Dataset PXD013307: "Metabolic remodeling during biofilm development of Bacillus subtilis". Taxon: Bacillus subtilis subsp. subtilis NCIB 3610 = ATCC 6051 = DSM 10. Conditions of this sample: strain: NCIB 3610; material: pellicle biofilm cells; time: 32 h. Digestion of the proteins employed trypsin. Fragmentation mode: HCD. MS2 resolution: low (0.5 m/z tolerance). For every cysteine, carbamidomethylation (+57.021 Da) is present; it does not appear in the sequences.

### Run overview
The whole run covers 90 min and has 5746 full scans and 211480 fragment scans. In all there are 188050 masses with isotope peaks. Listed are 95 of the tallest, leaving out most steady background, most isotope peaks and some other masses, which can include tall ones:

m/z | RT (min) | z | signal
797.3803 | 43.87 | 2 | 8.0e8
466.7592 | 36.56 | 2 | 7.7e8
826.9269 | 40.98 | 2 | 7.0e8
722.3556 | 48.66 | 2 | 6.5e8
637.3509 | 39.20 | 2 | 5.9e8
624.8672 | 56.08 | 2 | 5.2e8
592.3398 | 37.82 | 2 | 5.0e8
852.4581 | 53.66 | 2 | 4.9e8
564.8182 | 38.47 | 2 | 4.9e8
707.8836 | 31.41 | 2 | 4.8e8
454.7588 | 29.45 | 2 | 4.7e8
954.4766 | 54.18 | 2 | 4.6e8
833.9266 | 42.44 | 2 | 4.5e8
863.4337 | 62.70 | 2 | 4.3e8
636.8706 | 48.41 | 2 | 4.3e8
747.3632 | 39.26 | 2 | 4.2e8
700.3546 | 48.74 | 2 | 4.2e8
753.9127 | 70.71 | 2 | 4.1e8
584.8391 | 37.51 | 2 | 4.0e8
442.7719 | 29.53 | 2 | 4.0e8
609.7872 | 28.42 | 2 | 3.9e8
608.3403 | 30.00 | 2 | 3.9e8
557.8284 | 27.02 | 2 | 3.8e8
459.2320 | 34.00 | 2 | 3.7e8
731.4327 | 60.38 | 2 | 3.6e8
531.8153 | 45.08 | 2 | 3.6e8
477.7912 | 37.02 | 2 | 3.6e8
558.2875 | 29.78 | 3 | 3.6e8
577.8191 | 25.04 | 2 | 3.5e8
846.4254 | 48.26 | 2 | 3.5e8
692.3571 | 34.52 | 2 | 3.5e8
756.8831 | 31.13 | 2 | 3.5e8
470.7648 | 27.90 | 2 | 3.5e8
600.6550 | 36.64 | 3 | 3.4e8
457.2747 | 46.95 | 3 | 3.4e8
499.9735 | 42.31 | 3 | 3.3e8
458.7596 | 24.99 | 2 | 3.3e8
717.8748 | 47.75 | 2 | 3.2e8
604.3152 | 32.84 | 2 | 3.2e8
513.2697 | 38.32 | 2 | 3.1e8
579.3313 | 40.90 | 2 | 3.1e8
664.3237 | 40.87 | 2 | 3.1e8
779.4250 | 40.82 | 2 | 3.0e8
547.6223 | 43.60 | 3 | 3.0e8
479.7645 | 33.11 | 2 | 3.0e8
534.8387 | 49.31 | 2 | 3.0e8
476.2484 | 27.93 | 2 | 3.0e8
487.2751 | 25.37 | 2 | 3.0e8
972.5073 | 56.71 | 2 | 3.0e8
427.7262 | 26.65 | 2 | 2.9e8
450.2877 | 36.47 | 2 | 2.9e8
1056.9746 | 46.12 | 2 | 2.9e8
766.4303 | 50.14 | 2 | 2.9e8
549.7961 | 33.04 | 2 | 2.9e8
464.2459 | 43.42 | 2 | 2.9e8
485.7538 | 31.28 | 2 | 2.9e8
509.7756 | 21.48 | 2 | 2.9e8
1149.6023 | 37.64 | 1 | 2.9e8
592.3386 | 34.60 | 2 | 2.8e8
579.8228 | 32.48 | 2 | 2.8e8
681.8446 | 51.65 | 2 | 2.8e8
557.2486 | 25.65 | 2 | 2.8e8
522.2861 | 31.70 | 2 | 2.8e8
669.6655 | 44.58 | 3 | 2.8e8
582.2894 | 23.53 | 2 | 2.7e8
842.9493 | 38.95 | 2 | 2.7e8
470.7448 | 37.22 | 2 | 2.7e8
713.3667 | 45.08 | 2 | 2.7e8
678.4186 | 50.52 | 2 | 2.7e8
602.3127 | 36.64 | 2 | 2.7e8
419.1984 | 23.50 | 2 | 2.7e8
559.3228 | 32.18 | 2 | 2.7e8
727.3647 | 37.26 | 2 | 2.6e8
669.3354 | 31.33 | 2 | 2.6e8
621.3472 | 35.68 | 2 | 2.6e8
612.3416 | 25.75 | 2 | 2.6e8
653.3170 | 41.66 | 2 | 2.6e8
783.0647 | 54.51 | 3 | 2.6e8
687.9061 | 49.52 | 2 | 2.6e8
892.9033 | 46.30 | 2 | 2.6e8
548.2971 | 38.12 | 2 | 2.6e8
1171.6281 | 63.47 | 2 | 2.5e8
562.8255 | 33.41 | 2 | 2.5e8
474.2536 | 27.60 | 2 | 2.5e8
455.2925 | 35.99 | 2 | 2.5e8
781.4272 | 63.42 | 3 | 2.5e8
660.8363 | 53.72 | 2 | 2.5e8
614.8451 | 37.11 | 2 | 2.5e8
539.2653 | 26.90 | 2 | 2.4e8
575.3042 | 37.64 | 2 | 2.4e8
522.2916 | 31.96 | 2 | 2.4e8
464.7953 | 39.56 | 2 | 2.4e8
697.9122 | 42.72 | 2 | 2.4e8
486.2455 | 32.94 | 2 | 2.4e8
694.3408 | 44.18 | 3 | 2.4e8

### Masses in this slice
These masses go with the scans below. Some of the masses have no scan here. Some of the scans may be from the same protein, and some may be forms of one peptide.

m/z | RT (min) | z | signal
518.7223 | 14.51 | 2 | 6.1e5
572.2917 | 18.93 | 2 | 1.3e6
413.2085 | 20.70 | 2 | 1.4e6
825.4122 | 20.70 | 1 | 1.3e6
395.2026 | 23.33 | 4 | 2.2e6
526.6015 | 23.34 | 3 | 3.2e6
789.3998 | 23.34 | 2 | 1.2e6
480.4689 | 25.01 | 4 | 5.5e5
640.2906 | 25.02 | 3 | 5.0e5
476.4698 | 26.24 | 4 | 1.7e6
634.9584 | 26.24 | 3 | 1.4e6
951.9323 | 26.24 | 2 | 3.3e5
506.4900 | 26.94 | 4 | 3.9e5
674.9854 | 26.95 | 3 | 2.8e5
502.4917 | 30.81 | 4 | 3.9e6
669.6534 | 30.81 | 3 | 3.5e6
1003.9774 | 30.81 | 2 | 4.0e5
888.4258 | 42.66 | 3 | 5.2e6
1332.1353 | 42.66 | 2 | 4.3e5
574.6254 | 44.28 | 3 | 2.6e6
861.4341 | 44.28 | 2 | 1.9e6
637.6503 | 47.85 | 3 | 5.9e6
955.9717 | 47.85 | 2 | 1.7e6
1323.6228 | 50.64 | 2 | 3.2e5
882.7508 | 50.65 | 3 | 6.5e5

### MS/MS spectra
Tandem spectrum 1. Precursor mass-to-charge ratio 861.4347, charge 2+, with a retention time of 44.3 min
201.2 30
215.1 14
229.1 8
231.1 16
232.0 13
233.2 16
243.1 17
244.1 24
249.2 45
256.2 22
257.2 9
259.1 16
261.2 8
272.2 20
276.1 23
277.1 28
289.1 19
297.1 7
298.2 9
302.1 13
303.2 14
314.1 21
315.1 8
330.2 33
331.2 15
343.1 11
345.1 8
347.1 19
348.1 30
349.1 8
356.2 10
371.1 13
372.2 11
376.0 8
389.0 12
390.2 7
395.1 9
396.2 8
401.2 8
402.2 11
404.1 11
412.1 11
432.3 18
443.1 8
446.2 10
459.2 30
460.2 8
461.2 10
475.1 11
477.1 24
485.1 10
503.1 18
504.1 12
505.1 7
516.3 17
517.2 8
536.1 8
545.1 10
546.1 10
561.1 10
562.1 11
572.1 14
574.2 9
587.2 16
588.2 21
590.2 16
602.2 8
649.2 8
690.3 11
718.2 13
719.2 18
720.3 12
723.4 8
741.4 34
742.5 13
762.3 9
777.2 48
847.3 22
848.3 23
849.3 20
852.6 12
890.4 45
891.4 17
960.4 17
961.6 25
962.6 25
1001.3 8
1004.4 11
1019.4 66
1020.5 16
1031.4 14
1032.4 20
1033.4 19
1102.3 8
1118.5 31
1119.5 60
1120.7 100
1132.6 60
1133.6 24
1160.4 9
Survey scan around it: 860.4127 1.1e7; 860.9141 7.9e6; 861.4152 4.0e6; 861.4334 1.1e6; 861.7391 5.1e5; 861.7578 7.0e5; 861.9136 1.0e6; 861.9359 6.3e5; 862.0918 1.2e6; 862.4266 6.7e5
Suggested sequence: EFAELLEISEEERK - very high
From: Aminopyrimidine aminohydrolase (tenA, P25052)
Peak annotations: 249.2 [a2]; 259.1 [b2-18]; 277.1 [b2]; 303.2 [y2]; 348.1 [b3]; 432.3 [y3]; 459.2 [b4-18]; 460.2 [b4-18 isotope]; 477.1 [b4]; 561.1 [y4]; 572.1 [b5-18]; 590.2 [b5]; 690.3 [y5]; 723.4 [y12^2]; 777.2 [y6]; 852.6 [precursor-18^2]; 890.4 [y7]; 891.4 [y7 isotope]; 1001.3 [y8-18]; 1019.4 [y8]; 1020.5 [y8 isotope]; 1032.4 [b9]; 1132.6 [y9]; 1133.6 [y9 isotope]

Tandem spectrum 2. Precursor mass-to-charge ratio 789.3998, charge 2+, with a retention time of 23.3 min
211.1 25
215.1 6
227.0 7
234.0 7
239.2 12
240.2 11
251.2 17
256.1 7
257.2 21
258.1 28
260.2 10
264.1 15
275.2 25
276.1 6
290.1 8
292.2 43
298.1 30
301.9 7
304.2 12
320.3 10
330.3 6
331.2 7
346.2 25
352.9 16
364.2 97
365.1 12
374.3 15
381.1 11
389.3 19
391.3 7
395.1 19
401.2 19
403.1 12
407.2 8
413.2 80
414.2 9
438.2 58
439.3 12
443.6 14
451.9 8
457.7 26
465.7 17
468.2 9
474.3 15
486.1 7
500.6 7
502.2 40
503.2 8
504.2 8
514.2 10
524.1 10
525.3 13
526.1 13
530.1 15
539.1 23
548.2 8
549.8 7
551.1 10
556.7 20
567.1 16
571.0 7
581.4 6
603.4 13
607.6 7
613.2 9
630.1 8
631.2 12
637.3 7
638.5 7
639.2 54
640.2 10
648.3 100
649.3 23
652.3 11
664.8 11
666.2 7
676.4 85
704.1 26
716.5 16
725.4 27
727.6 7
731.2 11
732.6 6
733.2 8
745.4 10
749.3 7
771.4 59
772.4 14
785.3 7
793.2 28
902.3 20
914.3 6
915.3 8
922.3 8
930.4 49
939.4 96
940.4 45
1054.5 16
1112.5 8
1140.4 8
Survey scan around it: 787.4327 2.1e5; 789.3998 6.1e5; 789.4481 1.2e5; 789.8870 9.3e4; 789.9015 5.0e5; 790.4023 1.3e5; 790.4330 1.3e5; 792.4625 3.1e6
Suggested sequence: LLHCDPGHPIYQK - very high
From: Aminopyrimidine aminohydrolase (tenA, P25052)
Peak annotations: 227.0 [b2]; 258.1 [y2-17]; 275.2 [y2]; 346.2 [b3-18]; 364.2 [b3]; 365.1 [b3 isotope]; 438.2 [y3]; 439.3 [y3 isotope]; 639.2 [b5]; 640.2 [b5 isotope]; 648.3 [y5]; 649.3 [y5 isotope]; 676.4 [y11^2]; 785.3 [y6]; 930.4 [b8]; 939.4 [y8]; 940.4 [y8 isotope]; 1054.5 [y9]

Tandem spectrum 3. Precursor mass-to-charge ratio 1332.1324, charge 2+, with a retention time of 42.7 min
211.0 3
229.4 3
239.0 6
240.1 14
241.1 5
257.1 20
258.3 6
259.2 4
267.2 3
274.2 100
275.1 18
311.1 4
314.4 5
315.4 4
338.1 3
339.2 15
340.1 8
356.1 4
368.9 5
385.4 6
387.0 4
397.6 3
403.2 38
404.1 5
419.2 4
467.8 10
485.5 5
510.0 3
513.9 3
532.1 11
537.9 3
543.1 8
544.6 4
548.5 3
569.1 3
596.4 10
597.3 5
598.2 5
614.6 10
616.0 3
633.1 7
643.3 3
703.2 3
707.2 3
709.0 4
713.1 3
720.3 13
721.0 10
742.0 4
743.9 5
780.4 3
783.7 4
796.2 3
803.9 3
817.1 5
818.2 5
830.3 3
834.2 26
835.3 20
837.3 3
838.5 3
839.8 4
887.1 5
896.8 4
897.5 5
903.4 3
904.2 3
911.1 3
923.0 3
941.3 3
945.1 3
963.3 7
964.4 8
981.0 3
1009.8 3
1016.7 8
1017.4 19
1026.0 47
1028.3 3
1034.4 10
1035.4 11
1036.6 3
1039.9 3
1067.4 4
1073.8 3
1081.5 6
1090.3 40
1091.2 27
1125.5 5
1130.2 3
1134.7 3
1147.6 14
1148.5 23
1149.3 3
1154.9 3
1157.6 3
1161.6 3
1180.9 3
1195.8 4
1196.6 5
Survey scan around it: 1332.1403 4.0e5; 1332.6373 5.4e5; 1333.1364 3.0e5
Suggested sequence: QQVEEQINRFDELAENSTEEVR - very high
From: Aminopyrimidine aminohydrolase (tenA, P25052)
Peak annotations: 239.0 [b2-18]; 240.1 [b2-17]; 257.1 [b2 or y2-17]; 274.2 [y2]; 338.1 [b3-18]; 339.2 [b3-17]; 356.1 [b3]; 403.2 [y3]; 404.1 [y3 isotope]; 532.1 [y4]; 720.3 [y6]; 834.2 [y7]; 963.3 [y8]; 1017.4 [y9-17]; 1026.0 [y17^2]; 1034.4 [y9]; 1090.3 [y18^2]; 1125.5 [b9]; 1147.6 [y10]

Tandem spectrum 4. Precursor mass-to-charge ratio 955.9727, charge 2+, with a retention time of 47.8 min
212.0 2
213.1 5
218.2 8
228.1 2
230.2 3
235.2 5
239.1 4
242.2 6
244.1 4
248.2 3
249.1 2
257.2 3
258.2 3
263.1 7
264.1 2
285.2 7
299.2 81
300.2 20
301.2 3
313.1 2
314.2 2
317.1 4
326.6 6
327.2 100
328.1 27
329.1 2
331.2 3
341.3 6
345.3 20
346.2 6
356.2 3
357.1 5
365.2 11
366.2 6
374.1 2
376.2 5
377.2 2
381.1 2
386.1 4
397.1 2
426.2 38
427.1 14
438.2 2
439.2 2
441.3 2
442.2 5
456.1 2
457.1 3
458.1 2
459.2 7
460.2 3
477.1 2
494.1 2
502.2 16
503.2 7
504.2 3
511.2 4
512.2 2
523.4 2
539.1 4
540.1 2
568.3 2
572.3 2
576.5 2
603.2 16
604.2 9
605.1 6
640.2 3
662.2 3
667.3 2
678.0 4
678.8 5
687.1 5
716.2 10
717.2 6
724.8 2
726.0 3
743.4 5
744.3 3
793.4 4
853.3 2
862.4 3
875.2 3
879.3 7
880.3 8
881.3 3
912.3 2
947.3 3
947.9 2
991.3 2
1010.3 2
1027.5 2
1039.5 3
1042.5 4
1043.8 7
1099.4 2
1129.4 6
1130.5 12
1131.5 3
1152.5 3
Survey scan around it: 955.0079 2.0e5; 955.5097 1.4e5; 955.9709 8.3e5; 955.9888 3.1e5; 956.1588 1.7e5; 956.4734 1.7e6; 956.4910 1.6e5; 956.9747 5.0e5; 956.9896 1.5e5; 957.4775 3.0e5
Suggested sequence: YYVLQDSYYLTHFAK - very high
From: Aminopyrimidine aminohydrolase (tenA, P25052)
Peak annotations: 218.2 [y2]; 299.2 [a2]; 327.2 [b2]; 365.2 [y3]; 426.2 [b3]; 427.1 [b3 isotope]; 502.2 [y4]; 503.2 [y4 isotope]; 511.2 [a4]; 539.1 [b4]; 603.2 [y5]; 667.3 [b5]; 716.2 [y6]; 717.2 [y6 isotope]; 862.4 [y7-17]; 879.3 [y7]; 1042.5 [y8]; 1129.4 [y9]

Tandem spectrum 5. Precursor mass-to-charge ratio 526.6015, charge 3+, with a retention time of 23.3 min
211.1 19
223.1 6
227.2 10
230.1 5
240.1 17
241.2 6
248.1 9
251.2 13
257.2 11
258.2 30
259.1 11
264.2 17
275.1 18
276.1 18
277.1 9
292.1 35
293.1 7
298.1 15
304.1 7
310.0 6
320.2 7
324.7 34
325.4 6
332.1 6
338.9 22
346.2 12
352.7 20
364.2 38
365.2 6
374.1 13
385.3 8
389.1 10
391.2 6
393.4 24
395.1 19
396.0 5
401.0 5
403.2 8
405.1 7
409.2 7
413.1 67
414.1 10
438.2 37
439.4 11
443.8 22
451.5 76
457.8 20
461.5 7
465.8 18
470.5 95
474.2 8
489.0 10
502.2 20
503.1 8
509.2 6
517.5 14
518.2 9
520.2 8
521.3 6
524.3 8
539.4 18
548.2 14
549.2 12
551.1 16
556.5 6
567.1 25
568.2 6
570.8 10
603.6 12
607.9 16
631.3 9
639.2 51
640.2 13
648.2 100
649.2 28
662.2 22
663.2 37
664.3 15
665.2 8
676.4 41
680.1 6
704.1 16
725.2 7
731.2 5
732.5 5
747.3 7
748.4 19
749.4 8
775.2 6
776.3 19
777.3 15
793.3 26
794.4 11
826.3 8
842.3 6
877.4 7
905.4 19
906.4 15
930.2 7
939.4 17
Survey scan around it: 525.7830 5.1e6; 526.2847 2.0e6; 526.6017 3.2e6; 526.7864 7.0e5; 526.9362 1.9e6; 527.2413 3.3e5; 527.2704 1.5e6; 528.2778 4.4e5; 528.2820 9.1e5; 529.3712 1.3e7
The same neutral mass as scan 2, at another charge and at about the same time. Shared peaks include scan 2's b2, b3, b5, y2, y3, y5, y8 and y11^2.
Suggested sequence: LLHCDPGHPIYQK - very high
From: Aminopyrimidine aminohydrolase (tenA, P25052)
Peak annotations: 227.2 [b2]; 258.2 [y2-17]; 275.1 [y2]; 320.2 [b5^2]; 324.7 [y5^2]; 346.2 [b3-18]; 364.2 [b3]; 365.2 [b3 isotope]; 393.4 [y6^2]; 438.2 [y3]; 439.4 [y3 isotope]; 451.5 [y11^3]; 465.8 [b8^2]; 470.5 [y8^2]; 524.3 [b4]; 570.8 [b10^2]; 607.9 [y10^2]; 631.3 [y5-17]; 639.2 [b5]; 640.2 [b5 isotope]; 648.2 [y5]; 649.2 [y5 isotope]; 676.4 [y11^2]; 793.3 [b7]; 794.4 [b7 isotope]; 939.4 [y8]

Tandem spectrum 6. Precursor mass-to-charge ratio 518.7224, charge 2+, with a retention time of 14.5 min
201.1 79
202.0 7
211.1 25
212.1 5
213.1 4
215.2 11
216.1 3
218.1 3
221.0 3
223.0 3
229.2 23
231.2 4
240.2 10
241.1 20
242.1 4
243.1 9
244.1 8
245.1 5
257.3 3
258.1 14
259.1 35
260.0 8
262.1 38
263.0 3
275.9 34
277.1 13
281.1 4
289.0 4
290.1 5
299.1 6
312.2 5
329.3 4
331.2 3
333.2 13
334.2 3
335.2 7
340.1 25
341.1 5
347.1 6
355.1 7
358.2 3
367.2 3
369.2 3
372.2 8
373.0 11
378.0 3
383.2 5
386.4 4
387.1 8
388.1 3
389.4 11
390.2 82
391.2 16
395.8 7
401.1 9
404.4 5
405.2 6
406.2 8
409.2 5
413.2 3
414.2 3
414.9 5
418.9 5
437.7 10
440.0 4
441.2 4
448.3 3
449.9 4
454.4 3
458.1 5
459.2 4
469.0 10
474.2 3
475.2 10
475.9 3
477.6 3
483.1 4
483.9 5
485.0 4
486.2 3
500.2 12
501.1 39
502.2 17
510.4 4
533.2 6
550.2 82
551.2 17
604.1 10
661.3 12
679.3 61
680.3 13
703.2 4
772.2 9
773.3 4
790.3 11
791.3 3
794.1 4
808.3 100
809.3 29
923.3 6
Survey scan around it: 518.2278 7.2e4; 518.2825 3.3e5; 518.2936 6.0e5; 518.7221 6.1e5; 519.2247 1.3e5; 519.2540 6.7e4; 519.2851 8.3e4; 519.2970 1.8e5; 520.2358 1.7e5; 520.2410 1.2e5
Suggested sequence: EVEECGASR - very high
From: Aminopyrimidine aminohydrolase (tenA, P25052)
Peak annotations: 201.1 [a2]; 211.1 [b2-18]; 229.2 [b2]; 262.1 [y2]; 275.9 [y5^2]; 333.2 [y3]; 340.1 [b3-18]; 358.2 [b3]; 372.2 [y4-18]; 390.2 [y4]; 391.2 [y4 isotope]; 533.2 [y5-17]; 550.2 [y5]; 551.2 [y5 isotope]; 679.3 [y6]; 680.3 [y6 isotope]; 790.3 [y7-18]; 808.3 [y7]; 809.3 [y7 isotope]

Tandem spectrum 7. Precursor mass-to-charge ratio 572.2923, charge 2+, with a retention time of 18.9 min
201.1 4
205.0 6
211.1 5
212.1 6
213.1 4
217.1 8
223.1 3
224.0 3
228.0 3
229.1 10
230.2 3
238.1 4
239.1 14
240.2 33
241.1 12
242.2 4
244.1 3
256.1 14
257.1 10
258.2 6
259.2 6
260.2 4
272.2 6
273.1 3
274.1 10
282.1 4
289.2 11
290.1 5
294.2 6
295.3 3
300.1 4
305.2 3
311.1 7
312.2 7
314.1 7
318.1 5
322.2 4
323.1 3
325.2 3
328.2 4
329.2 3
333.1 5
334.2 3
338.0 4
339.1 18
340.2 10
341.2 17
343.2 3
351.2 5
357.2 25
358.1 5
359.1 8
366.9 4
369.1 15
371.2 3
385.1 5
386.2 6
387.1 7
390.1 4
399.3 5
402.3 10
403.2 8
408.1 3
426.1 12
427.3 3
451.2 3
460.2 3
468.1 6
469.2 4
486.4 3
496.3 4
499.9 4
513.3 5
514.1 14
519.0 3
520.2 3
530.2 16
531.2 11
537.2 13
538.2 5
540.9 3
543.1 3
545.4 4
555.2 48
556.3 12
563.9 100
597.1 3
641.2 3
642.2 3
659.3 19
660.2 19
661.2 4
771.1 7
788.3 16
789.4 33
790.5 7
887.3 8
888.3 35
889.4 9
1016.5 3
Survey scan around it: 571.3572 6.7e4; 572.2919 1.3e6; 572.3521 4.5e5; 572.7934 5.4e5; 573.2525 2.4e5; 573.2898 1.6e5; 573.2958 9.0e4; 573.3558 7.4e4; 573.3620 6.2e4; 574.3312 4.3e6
Suggested sequence: QQVEEQINR - very high
From: Aminopyrimidine aminohydrolase (tenA, P25052)
Peak annotations: 229.1 [a2]; 239.1 [b2-18]; 240.2 [b2-17]; 289.2 [y2]; 328.2 [a3]; 339.1 [b3-17]; 402.3 [y3]; 530.2 [y4]; 659.3 [y5]; 788.3 [y6]; 887.3 [y7]

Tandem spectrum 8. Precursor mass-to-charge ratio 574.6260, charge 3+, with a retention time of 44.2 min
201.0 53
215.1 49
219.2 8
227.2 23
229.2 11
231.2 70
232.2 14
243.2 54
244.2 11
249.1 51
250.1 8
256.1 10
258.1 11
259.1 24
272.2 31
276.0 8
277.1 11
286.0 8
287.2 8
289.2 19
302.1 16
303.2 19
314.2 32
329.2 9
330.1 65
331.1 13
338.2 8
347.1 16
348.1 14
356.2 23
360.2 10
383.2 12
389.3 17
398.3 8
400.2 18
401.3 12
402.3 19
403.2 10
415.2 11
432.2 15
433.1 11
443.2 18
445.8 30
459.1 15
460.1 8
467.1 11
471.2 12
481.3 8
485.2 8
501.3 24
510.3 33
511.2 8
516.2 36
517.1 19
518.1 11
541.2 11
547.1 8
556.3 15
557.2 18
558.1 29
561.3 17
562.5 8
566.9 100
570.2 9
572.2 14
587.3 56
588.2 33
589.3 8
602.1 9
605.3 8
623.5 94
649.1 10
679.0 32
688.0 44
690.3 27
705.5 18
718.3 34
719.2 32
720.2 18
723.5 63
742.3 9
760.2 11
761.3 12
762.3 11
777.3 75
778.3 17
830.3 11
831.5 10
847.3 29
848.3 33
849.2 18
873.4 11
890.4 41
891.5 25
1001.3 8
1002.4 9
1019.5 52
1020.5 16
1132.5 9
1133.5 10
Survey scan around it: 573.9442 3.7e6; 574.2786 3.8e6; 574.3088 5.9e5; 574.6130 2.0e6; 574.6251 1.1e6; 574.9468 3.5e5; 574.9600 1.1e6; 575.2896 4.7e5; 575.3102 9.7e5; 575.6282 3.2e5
The same neutral mass as scan 1, at another charge and at about the same time. Recurring here: scan 1's y3, y4, y5, y6, y7, y8, y9 and y12^2.
Suggested sequence: EFAELLEISEEERK - very high
From: Aminopyrimidine aminohydrolase (tenA, P25052)
Peak annotations: 249.1 [a2]; 259.1 [b2-18]; 277.1 [b2]; 286.0 [y2-17]; 303.2 [y2]; 330.1 [b3-18]; 432.2 [y3]; 445.8 [y7^2]; 459.1 [b4-18 or y11^3]; 510.3 [y8^2]; 561.3 [y4]; 562.5 [y4 isotope]; 566.9 [y9^2]; 572.2 [b5-18 or b10-18^2]; 623.5 [y10^2]; 688.0 [y11^2]; 690.3 [y5]; 723.5 [y12^2]; 777.3 [y6]; 778.3 [y6 isotope]; 890.4 [y7]; 891.5 [y7 isotope]; 1019.5 [y8]; 1020.5 [y8 isotope]; 1132.5 [y9]

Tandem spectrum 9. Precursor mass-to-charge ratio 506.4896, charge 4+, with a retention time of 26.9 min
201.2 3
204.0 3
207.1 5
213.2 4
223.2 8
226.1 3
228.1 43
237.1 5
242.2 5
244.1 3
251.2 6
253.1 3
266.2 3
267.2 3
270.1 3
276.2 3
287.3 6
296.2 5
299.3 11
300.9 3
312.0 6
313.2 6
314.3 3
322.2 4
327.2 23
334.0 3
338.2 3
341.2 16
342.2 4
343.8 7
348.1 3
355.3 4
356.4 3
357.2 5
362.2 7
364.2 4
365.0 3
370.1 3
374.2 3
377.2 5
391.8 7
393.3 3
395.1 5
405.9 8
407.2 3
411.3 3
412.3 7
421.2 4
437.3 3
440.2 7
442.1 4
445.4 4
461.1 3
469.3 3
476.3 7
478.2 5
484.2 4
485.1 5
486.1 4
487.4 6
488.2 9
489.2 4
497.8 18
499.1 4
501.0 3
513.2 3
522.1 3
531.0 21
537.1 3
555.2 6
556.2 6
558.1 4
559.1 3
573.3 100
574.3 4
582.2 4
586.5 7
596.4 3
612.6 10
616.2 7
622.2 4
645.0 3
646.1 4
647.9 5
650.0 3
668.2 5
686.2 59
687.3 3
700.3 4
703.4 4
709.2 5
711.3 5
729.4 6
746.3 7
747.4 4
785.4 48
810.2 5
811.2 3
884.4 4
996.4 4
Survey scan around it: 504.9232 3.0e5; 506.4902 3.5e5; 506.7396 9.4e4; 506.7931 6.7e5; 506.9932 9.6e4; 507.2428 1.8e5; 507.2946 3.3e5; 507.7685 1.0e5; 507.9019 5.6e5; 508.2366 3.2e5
Suggested sequence: AFKPSPTAYSYTSHM(+15.99)YR - very high
From: Aminopyrimidine aminohydrolase (tenA, P25052)
Peak annotations: 338.2 [y2]; 531.0 [y8^2]; 612.6 [y9^2]; 709.2 [y5]; 729.4 [b7]

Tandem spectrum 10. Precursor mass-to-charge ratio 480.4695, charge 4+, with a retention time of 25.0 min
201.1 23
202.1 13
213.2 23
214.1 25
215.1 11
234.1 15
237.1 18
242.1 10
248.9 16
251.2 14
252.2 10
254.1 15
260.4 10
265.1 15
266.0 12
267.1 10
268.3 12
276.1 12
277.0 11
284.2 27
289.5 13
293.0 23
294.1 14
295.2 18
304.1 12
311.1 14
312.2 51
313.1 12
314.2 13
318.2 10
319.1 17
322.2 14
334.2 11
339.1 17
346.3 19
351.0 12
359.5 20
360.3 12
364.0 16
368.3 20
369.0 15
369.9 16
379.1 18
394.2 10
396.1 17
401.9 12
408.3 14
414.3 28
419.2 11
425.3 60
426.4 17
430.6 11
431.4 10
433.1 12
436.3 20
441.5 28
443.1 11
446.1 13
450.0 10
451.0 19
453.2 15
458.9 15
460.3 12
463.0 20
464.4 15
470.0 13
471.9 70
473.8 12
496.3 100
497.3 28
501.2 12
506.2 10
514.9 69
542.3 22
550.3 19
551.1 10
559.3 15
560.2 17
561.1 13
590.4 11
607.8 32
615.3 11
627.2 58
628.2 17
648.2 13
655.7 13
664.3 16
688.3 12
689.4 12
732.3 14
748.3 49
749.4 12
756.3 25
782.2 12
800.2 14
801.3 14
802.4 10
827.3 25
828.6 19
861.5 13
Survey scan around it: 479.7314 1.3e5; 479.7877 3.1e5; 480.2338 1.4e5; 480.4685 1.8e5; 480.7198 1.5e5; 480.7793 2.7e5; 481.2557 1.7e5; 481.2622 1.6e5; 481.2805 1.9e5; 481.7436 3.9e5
Suggested sequence: M(+15.99)ASHAQGTYEAEMALHR - very high
From: Aminopyrimidine aminohydrolase (tenA, P25052)
Peak annotations: 201.1 [b2-18]; 295.2 [y2-17]; 312.2 [y2]; 425.3 [y3]; 426.4 [y3 isotope]; 443.1 [b4]; 496.3 [y4]; 497.3 [y4 isotope]; 560.2 [y9^2]; 627.2 [y5]; 628.2 [y5 isotope]; 756.3 [y6]; 800.2 [b8]

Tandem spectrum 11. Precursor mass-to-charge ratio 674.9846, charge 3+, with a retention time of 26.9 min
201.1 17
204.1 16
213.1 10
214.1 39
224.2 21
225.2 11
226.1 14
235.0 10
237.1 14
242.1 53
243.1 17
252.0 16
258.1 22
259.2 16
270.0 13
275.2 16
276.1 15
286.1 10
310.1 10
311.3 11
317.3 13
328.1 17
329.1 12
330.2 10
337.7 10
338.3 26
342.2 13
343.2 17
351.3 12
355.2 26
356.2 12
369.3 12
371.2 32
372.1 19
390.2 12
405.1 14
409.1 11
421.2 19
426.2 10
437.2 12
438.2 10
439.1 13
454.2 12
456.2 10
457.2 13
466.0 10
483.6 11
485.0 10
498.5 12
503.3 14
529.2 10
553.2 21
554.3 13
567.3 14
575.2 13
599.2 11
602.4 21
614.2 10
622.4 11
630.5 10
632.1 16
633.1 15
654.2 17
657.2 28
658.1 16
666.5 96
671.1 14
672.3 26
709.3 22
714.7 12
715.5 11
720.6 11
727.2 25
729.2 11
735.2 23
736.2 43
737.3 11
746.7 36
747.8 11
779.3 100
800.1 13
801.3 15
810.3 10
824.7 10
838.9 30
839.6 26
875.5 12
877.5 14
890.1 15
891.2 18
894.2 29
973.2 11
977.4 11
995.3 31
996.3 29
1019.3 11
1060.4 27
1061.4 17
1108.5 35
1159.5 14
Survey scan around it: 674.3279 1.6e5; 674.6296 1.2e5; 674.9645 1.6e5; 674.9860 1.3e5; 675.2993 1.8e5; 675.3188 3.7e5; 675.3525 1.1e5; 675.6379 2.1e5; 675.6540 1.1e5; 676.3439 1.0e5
The same neutral mass as scan 9, at another charge and at about the same time. The peaks in common include that scan's b7, y2 and y5.
Suggested sequence: AFKPSPTAYSYTSHM(+15.99)YR - very high
From: Aminopyrimidine aminohydrolase (tenA, P25052)
Peak annotations: 201.1 [b2-18]; 338.3 [y2]; 485.0 [y3]; 622.4 [y4]; 709.3 [y5]; 729.2 [b7]; 746.7 [y12^2]; 810.3 [y6]; 838.9 [y14^2]; 973.2 [y7]; 1060.4 [y8]; 1061.4 [y8 isotope]

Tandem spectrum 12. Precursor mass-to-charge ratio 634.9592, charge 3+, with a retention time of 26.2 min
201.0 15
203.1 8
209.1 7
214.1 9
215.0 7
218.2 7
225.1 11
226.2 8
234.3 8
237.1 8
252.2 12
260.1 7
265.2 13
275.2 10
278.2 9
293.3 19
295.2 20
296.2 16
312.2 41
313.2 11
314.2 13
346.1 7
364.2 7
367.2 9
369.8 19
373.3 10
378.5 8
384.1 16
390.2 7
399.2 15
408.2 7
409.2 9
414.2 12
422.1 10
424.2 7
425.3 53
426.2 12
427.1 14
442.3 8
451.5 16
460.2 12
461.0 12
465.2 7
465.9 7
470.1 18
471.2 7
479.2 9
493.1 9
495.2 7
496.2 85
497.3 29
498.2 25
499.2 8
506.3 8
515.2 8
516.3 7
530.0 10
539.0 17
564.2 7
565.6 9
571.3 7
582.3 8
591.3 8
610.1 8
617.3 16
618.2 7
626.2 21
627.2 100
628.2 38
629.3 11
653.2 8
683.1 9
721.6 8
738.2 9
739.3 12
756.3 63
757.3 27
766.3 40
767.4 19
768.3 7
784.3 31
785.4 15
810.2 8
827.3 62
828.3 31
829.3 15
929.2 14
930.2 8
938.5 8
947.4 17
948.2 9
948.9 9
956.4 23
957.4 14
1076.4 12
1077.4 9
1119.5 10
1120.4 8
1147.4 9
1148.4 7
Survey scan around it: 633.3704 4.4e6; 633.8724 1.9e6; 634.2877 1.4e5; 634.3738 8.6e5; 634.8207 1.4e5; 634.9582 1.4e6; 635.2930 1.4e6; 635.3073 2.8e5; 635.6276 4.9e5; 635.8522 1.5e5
Relative to scan 10, this peptide measures about 15.99 Da lighter. The peaks in common include that scan's y2, y3, y4, y5 and y6. Shifted by that mass: that scan's b4 to 427.1, b8 to 784.3.
Suggested sequence: MASHAQGTYEAEMALHR - very high
From: Aminopyrimidine aminohydrolase (tenA, P25052)
Peak annotations: 203.1 [b2]; 214.1 [b4^2]; 312.2 [y2]; 408.2 [y3-17]; 409.2 [b4-18]; 414.2 [y7^2]; 425.3 [y3]; 426.2 [y3 isotope]; 427.1 [b4]; 465.2 [b9-18^2]; 479.2 [y4-17 or y8^2]; 496.2 [y4]; 497.3 [y4 isotope]; 626.2 [b6]; 627.2 [y5]; 628.2 [y5 isotope]; 683.1 [b7]; 739.3 [y6-17 or y13^2]; 756.3 [y6]; 757.3 [y6 isotope]; 784.3 [b8]; 785.4 [b8 isotope]; 827.3 [y7]; 828.3 [y7 isotope]; 947.4 [b9]; 948.2 [b9 isotope]; 956.4 [y8]; 957.4 [y8 isotope]; 1076.4 [b10]; 1077.4 [b10 isotope]; 1119.5 [y9]; 1120.4 [y9 isotope]; 1147.4 [b11]; 1148.4 [b11 isotope]

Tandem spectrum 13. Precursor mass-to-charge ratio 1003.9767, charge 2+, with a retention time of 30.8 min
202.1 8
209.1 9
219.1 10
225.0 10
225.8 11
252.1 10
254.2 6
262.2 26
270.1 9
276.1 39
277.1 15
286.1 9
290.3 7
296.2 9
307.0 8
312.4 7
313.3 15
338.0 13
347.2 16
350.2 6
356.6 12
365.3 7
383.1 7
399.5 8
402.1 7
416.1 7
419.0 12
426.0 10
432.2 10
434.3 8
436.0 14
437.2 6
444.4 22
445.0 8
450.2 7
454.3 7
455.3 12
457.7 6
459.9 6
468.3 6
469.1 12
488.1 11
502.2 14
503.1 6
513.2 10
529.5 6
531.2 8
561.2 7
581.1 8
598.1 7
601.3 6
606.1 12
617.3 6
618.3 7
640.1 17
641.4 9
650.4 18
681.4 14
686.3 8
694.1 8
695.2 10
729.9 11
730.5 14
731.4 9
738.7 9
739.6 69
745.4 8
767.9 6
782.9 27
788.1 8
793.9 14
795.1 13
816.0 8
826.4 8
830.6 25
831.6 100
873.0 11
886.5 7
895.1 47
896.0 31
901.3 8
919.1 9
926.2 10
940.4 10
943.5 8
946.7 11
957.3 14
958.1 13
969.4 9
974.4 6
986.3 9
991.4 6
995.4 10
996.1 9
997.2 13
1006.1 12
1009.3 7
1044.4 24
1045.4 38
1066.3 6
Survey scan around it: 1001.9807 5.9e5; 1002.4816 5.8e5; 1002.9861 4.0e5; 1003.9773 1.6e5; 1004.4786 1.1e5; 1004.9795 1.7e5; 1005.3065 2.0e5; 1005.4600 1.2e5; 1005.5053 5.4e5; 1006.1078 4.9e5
Relative to scan 11, this peptide measures about 15.99 Da lighter. Shared peaks include scan 11's y2. Moved by the same mass: scan 11's y3 to 469.1, y4 to 606.1, y7 to 957.3, y8 to 1044.4.
Suggested sequence: AFKPSPTAYSYTSHMYR - very high
From: Aminopyrimidine aminohydrolase (tenA, P25052)
Peak annotations: 219.1 [b2]; 338.0 [y2]; 347.2 [b3]; 416.1 [a4]; 444.4 [b4]; 469.1 [y3]; 513.2 [b5-18]; 531.2 [b5]; 606.1 [y4]; 895.1 [y15^2]; 957.3 [y7]; 1044.4 [y8]

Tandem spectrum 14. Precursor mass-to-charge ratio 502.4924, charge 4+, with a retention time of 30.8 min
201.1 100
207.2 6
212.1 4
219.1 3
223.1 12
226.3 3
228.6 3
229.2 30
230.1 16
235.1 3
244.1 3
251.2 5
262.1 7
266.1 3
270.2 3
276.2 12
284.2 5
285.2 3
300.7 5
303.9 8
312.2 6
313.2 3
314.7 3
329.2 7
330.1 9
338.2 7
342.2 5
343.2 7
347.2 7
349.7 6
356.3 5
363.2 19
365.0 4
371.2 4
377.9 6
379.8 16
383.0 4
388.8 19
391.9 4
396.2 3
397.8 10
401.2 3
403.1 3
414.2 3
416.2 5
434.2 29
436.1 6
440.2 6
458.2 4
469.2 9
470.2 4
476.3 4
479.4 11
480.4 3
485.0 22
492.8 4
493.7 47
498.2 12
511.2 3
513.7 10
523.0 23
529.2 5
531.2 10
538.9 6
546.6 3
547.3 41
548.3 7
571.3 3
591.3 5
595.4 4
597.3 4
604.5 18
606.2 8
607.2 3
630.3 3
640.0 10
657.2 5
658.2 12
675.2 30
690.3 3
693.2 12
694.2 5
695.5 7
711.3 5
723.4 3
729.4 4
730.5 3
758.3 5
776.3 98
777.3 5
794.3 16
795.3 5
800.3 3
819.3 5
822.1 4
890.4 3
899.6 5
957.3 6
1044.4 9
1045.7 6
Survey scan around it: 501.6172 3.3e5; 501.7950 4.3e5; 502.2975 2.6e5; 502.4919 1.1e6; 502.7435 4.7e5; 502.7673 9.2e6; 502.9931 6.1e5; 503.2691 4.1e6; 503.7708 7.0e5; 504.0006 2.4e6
Same neutral mass as scan 13, at another charge and at about the same time. Recurring here: scan 13's b2, b5, y3, y4, y7 and y8.
Suggested sequence: AFKPSPTAYSYTSHMYR - very high
From: Aminopyrimidine aminohydrolase (tenA, P25052)
Peak annotations: 201.1 [b2-18]; 219.1 [b2]; 330.1 [b3-17]; 469.2 [y3]; 479.4 [y7^2]; 498.2 [precursor-18^4]; 513.7 [b14^3 or y8-18^2]; 523.0 [y8^2]; 531.2 [b5]; 604.5 [y9^2]; 606.2 [y4]; 640.0 [y10^2]; 658.2 [b12^2]; 675.2 [y5-18]; 693.2 [y5]; 694.2 [y5 isotope]; 729.4 [b7]; 776.3 [y6-18]; 794.3 [y6]; 795.3 [y6 isotope]; 800.3 [b8]; 957.3 [y7]; 1044.4 [y8]

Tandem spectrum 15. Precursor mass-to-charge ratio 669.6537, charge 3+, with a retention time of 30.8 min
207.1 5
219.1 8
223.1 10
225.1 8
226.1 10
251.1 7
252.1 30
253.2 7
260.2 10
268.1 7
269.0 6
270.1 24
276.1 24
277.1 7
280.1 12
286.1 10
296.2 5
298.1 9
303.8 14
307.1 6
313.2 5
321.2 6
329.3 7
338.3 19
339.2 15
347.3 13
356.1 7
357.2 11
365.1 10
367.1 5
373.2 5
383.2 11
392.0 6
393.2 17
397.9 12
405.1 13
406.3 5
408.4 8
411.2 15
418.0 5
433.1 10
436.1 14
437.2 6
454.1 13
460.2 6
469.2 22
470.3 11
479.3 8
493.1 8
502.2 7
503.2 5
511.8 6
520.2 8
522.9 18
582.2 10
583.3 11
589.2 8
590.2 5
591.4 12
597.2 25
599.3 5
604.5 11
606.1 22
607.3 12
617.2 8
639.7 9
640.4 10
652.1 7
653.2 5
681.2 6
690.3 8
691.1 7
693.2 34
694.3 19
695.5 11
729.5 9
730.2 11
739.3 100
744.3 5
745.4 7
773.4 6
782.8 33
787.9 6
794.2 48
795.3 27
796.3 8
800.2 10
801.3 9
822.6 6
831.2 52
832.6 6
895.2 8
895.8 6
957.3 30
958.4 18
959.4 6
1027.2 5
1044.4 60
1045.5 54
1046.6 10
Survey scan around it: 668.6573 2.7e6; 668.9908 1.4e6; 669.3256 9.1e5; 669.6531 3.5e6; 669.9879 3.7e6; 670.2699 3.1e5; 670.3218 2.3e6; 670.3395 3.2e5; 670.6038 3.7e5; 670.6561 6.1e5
Same neutral mass as scan 13, in a different charge state and at about the same time. Recurring here: scan 13's b2, y3, y4, y7, y8 and y15^2.
Suggested sequence: AFKPSPTAYSYTSHMYR - very high
From: Aminopyrimidine aminohydrolase (tenA, P25052)
Peak annotations: 219.1 [b2]; 303.8 [y4^2]; 365.1 [b7^2]; 469.2 [y3]; 479.3 [y7^2]; 522.9 [y8^2]; 589.2 [y4-17]; 604.5 [y9^2]; 606.1 [y4]; 639.7 [y10^2]; 690.3 [y11^2]; 693.2 [y5]; 694.3 [y5 isotope]; 739.3 [y12^2]; 782.8 [y13^2]; 794.2 [y6]; 795.3 [y6 isotope]; 831.2 [y14^2]; 895.2 [y15^2]; 957.3 [y7]; 958.4 [y7 isotope]; 1044.4 [y8]

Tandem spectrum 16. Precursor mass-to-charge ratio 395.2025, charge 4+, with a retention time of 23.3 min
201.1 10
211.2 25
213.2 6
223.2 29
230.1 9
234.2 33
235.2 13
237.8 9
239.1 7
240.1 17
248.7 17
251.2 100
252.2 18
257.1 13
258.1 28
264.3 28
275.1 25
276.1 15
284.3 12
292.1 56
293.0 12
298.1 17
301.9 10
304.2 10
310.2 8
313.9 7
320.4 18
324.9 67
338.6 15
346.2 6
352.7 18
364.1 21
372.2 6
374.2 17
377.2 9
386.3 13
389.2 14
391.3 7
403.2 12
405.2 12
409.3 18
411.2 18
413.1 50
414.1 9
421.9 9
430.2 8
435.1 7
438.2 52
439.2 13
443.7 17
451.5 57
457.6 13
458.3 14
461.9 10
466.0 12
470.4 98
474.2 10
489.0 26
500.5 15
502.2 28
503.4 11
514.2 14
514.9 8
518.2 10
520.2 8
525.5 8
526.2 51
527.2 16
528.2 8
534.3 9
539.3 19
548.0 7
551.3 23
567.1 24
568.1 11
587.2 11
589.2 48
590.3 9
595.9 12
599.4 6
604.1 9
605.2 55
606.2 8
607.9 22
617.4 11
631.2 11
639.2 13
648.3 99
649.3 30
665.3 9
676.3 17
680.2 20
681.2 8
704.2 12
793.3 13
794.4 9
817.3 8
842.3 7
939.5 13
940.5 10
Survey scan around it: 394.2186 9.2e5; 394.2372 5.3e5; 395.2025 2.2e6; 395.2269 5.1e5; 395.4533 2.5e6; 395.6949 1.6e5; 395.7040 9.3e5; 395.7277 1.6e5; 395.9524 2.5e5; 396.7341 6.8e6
Same neutral mass as scan 5, in a different charge state and at about the same time. Recurring here: scan 5's y3, y5, y5^2, y8, y8^2, y10^2, y11^2 and y11^3.
Suggested sequence: LLHCDPGHPIYQK - very high
From: Aminopyrimidine aminohydrolase (tenA, P25052)
Peak annotations: 257.1 [y2-18]; 275.1 [y2]; 313.9 [y8^3]; 324.9 [y5^2]; 364.1 [b3]; 421.9 [y7^2]; 435.1 [b11^3]; 438.2 [y3]; 439.2 [y3 isotope]; 451.5 [y11^3]; 470.4 [y8^2]; 514.2 [b9^2]; 551.3 [y4]; 607.9 [y10^2]; 639.2 [b5]; 648.3 [y5]; 649.3 [y5 isotope]; 676.3 [y11^2]; 793.3 [b7]; 842.3 [y7]; 939.5 [y8]

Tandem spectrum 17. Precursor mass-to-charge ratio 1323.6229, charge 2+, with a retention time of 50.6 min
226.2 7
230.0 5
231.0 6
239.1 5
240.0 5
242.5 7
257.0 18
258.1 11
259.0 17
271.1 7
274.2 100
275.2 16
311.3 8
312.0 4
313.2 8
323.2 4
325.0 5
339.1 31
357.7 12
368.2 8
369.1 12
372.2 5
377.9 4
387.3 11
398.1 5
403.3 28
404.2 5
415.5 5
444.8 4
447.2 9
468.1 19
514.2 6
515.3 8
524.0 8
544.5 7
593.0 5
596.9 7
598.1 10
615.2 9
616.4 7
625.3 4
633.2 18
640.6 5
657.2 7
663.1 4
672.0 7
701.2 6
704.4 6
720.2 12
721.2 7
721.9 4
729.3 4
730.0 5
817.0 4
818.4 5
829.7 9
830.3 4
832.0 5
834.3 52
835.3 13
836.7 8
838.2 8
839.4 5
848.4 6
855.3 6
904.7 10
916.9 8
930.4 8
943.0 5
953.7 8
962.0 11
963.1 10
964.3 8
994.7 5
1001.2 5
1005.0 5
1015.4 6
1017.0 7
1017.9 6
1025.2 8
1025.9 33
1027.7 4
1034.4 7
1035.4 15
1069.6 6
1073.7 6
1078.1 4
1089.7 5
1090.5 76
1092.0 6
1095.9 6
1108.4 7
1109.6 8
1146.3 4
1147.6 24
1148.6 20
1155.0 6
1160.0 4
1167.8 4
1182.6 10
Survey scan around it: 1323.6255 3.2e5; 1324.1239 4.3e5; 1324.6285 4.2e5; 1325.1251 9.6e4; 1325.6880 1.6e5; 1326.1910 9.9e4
Compared with scan 3, this peptide measures about 17.02 Da lighter. Recurring here: that scan's y2, y3, y6, y7, y9, y10 and y17^2. Shifted by that mass: scan 3's b3 to 339.1, b9 to 1108.4.
Suggested sequence: (-17.03)-QQVEEQINRFDELAENSTEEVR - very high
From: Aminopyrimidine aminohydrolase (tenA, P25052)
Peak annotations: 257.0 [y2-17]; 274.2 [y2]; 339.1 [b3]; 403.3 [y3]; 404.2 [y3 isotope]; 468.1 [b4]; 514.2 [y4-18]; 515.3 [y4-17]; 615.2 [y5-18]; 633.2 [y5]; 720.2 [y6]; 721.2 [y6 isotope]; 834.3 [y7]; 835.3 [y7 isotope]; 838.2 [b7]; 839.4 [b7 isotope]; 1025.9 [y17^2]; 1034.4 [y9]; 1108.4 [b9]; 1147.6 [y10]; 1148.6 [y10 isotope]

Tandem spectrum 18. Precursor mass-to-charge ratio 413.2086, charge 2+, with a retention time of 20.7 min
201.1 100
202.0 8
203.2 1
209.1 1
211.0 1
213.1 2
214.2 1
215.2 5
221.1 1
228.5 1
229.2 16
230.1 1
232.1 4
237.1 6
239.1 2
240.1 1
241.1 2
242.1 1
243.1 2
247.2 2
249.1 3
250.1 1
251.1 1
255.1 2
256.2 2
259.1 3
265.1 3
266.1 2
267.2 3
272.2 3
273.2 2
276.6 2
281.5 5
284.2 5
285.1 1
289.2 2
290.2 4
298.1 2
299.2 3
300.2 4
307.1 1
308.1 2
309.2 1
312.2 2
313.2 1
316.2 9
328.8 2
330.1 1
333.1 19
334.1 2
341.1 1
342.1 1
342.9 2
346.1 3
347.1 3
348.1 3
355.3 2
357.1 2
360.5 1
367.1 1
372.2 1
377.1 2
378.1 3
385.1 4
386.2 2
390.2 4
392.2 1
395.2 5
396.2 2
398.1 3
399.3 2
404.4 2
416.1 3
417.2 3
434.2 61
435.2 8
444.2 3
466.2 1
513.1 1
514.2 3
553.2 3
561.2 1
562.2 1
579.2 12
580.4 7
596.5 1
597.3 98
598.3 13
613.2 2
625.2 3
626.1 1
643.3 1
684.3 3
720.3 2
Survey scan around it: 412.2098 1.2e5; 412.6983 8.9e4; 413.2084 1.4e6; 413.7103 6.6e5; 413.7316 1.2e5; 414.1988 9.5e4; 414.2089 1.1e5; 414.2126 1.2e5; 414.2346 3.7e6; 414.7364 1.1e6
Suggested sequence: DLYTTGR - high
From: Aminopyrimidine aminohydrolase (tenA, P25052)
Peak annotations: 201.1 [a2]; 229.2 [b2]; 232.1 [y2]; 316.2 [y3-17]; 333.1 [y3]; 417.2 [y4-17]; 434.2 [y4]; 435.2 [y4 isotope]; 579.2 [y5-18]; 597.3 [y5]; 598.3 [y5 isotope]

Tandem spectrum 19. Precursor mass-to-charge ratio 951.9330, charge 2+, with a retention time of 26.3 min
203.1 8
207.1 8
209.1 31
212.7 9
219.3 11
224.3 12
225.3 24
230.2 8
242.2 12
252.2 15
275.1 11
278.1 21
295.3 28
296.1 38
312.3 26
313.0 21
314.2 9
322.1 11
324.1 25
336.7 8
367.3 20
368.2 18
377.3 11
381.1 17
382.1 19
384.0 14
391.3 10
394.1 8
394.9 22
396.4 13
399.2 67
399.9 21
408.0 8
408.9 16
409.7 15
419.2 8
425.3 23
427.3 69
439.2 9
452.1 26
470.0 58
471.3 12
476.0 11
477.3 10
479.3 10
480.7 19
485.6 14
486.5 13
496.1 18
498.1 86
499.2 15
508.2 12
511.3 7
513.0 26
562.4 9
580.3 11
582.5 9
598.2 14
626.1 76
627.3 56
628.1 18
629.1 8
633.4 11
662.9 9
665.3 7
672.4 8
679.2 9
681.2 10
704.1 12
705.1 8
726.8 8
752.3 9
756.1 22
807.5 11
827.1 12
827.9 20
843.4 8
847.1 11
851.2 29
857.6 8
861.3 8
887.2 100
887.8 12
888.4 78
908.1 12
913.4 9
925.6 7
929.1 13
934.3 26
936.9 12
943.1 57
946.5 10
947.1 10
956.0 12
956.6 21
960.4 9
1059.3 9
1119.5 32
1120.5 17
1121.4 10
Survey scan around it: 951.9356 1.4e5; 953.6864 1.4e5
Same neutral mass as scan 12, in a different charge state and at about the same time. Recurring here: scan 12's b2, b4, b6, y2, y3, y4, y8 and y9.
Suggested sequence: MASHAQGTYEAEMALHR - very high
From: Aminopyrimidine aminohydrolase (tenA, P25052)
Peak annotations: 203.1 [b2]; 312.3 [y2]; 399.2 [a4]; 408.0 [y3-17]; 425.3 [y3]; 427.3 [b4]; 496.1 [y4]; 498.1 [b5]; 499.2 [b5 isotope]; 598.2 [a6]; 626.1 [b6]; 665.3 [b7-18]; 807.5 [y14^2]; 943.1 [precursor-18^2]; 956.6 [y8]; 1119.5 [y9]; 1120.5 [y9 isotope]

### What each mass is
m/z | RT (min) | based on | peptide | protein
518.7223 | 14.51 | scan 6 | EVEECGASR | tenA
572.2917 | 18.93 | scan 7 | QQVEEQINR | tenA
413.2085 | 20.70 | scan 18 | DLYTTGR | tenA
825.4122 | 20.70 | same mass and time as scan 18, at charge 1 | DLYTTGR | tenA
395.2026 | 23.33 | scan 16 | LLHCDPGHPIYQK | tenA
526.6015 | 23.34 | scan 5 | LLHCDPGHPIYQK | tenA
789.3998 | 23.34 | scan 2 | LLHCDPGHPIYQK | tenA
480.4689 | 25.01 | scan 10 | M(+15.99)ASHAQGTYEAEMALHR | tenA
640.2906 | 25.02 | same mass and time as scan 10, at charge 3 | M(+15.99)ASHAQGTYEAEMALHR | tenA
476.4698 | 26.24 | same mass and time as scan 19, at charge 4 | MASHAQGTYEAEMALHR | tenA
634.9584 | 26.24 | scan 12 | MASHAQGTYEAEMALHR | tenA
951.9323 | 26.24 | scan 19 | MASHAQGTYEAEMALHR | tenA
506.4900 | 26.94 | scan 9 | AFKPSPTAYSYTSHM(+15.99)YR | tenA
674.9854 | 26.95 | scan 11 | AFKPSPTAYSYTSHM(+15.99)YR | tenA
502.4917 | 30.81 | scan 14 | AFKPSPTAYSYTSHMYR | tenA
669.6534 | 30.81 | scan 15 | AFKPSPTAYSYTSHMYR | tenA
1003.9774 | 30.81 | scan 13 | AFKPSPTAYSYTSHMYR | tenA
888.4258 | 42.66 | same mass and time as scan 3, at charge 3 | QQVEEQINRFDELAENSTEEVR | tenA
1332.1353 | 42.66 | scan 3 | QQVEEQINRFDELAENSTEEVR | tenA
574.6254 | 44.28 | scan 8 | EFAELLEISEEERK | tenA
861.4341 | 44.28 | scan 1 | EFAELLEISEEERK | tenA
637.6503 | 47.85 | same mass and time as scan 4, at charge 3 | YYVLQDSYYLTHFAK | tenA
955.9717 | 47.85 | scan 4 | YYVLQDSYYLTHFAK | tenA
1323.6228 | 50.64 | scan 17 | (-17.03)-QQVEEQINRFDELAENSTEEVR | tenA
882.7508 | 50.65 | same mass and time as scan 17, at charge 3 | (-17.03)-QQVEEQINRFDELAENSTEEVR | tenA

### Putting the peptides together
- Scans 1, 2, 3, 4, 5, 6, 7, 8, 9, 10, 11, 12, 13, 14, 15, 16, 17, 18 and 19: 9 peptides of Aminopyrimidine aminohydrolase (tenA, P25052). These scans cover residues 39-53, 64-118, 146-158, 170-191 and 225-233 of its 236 residues.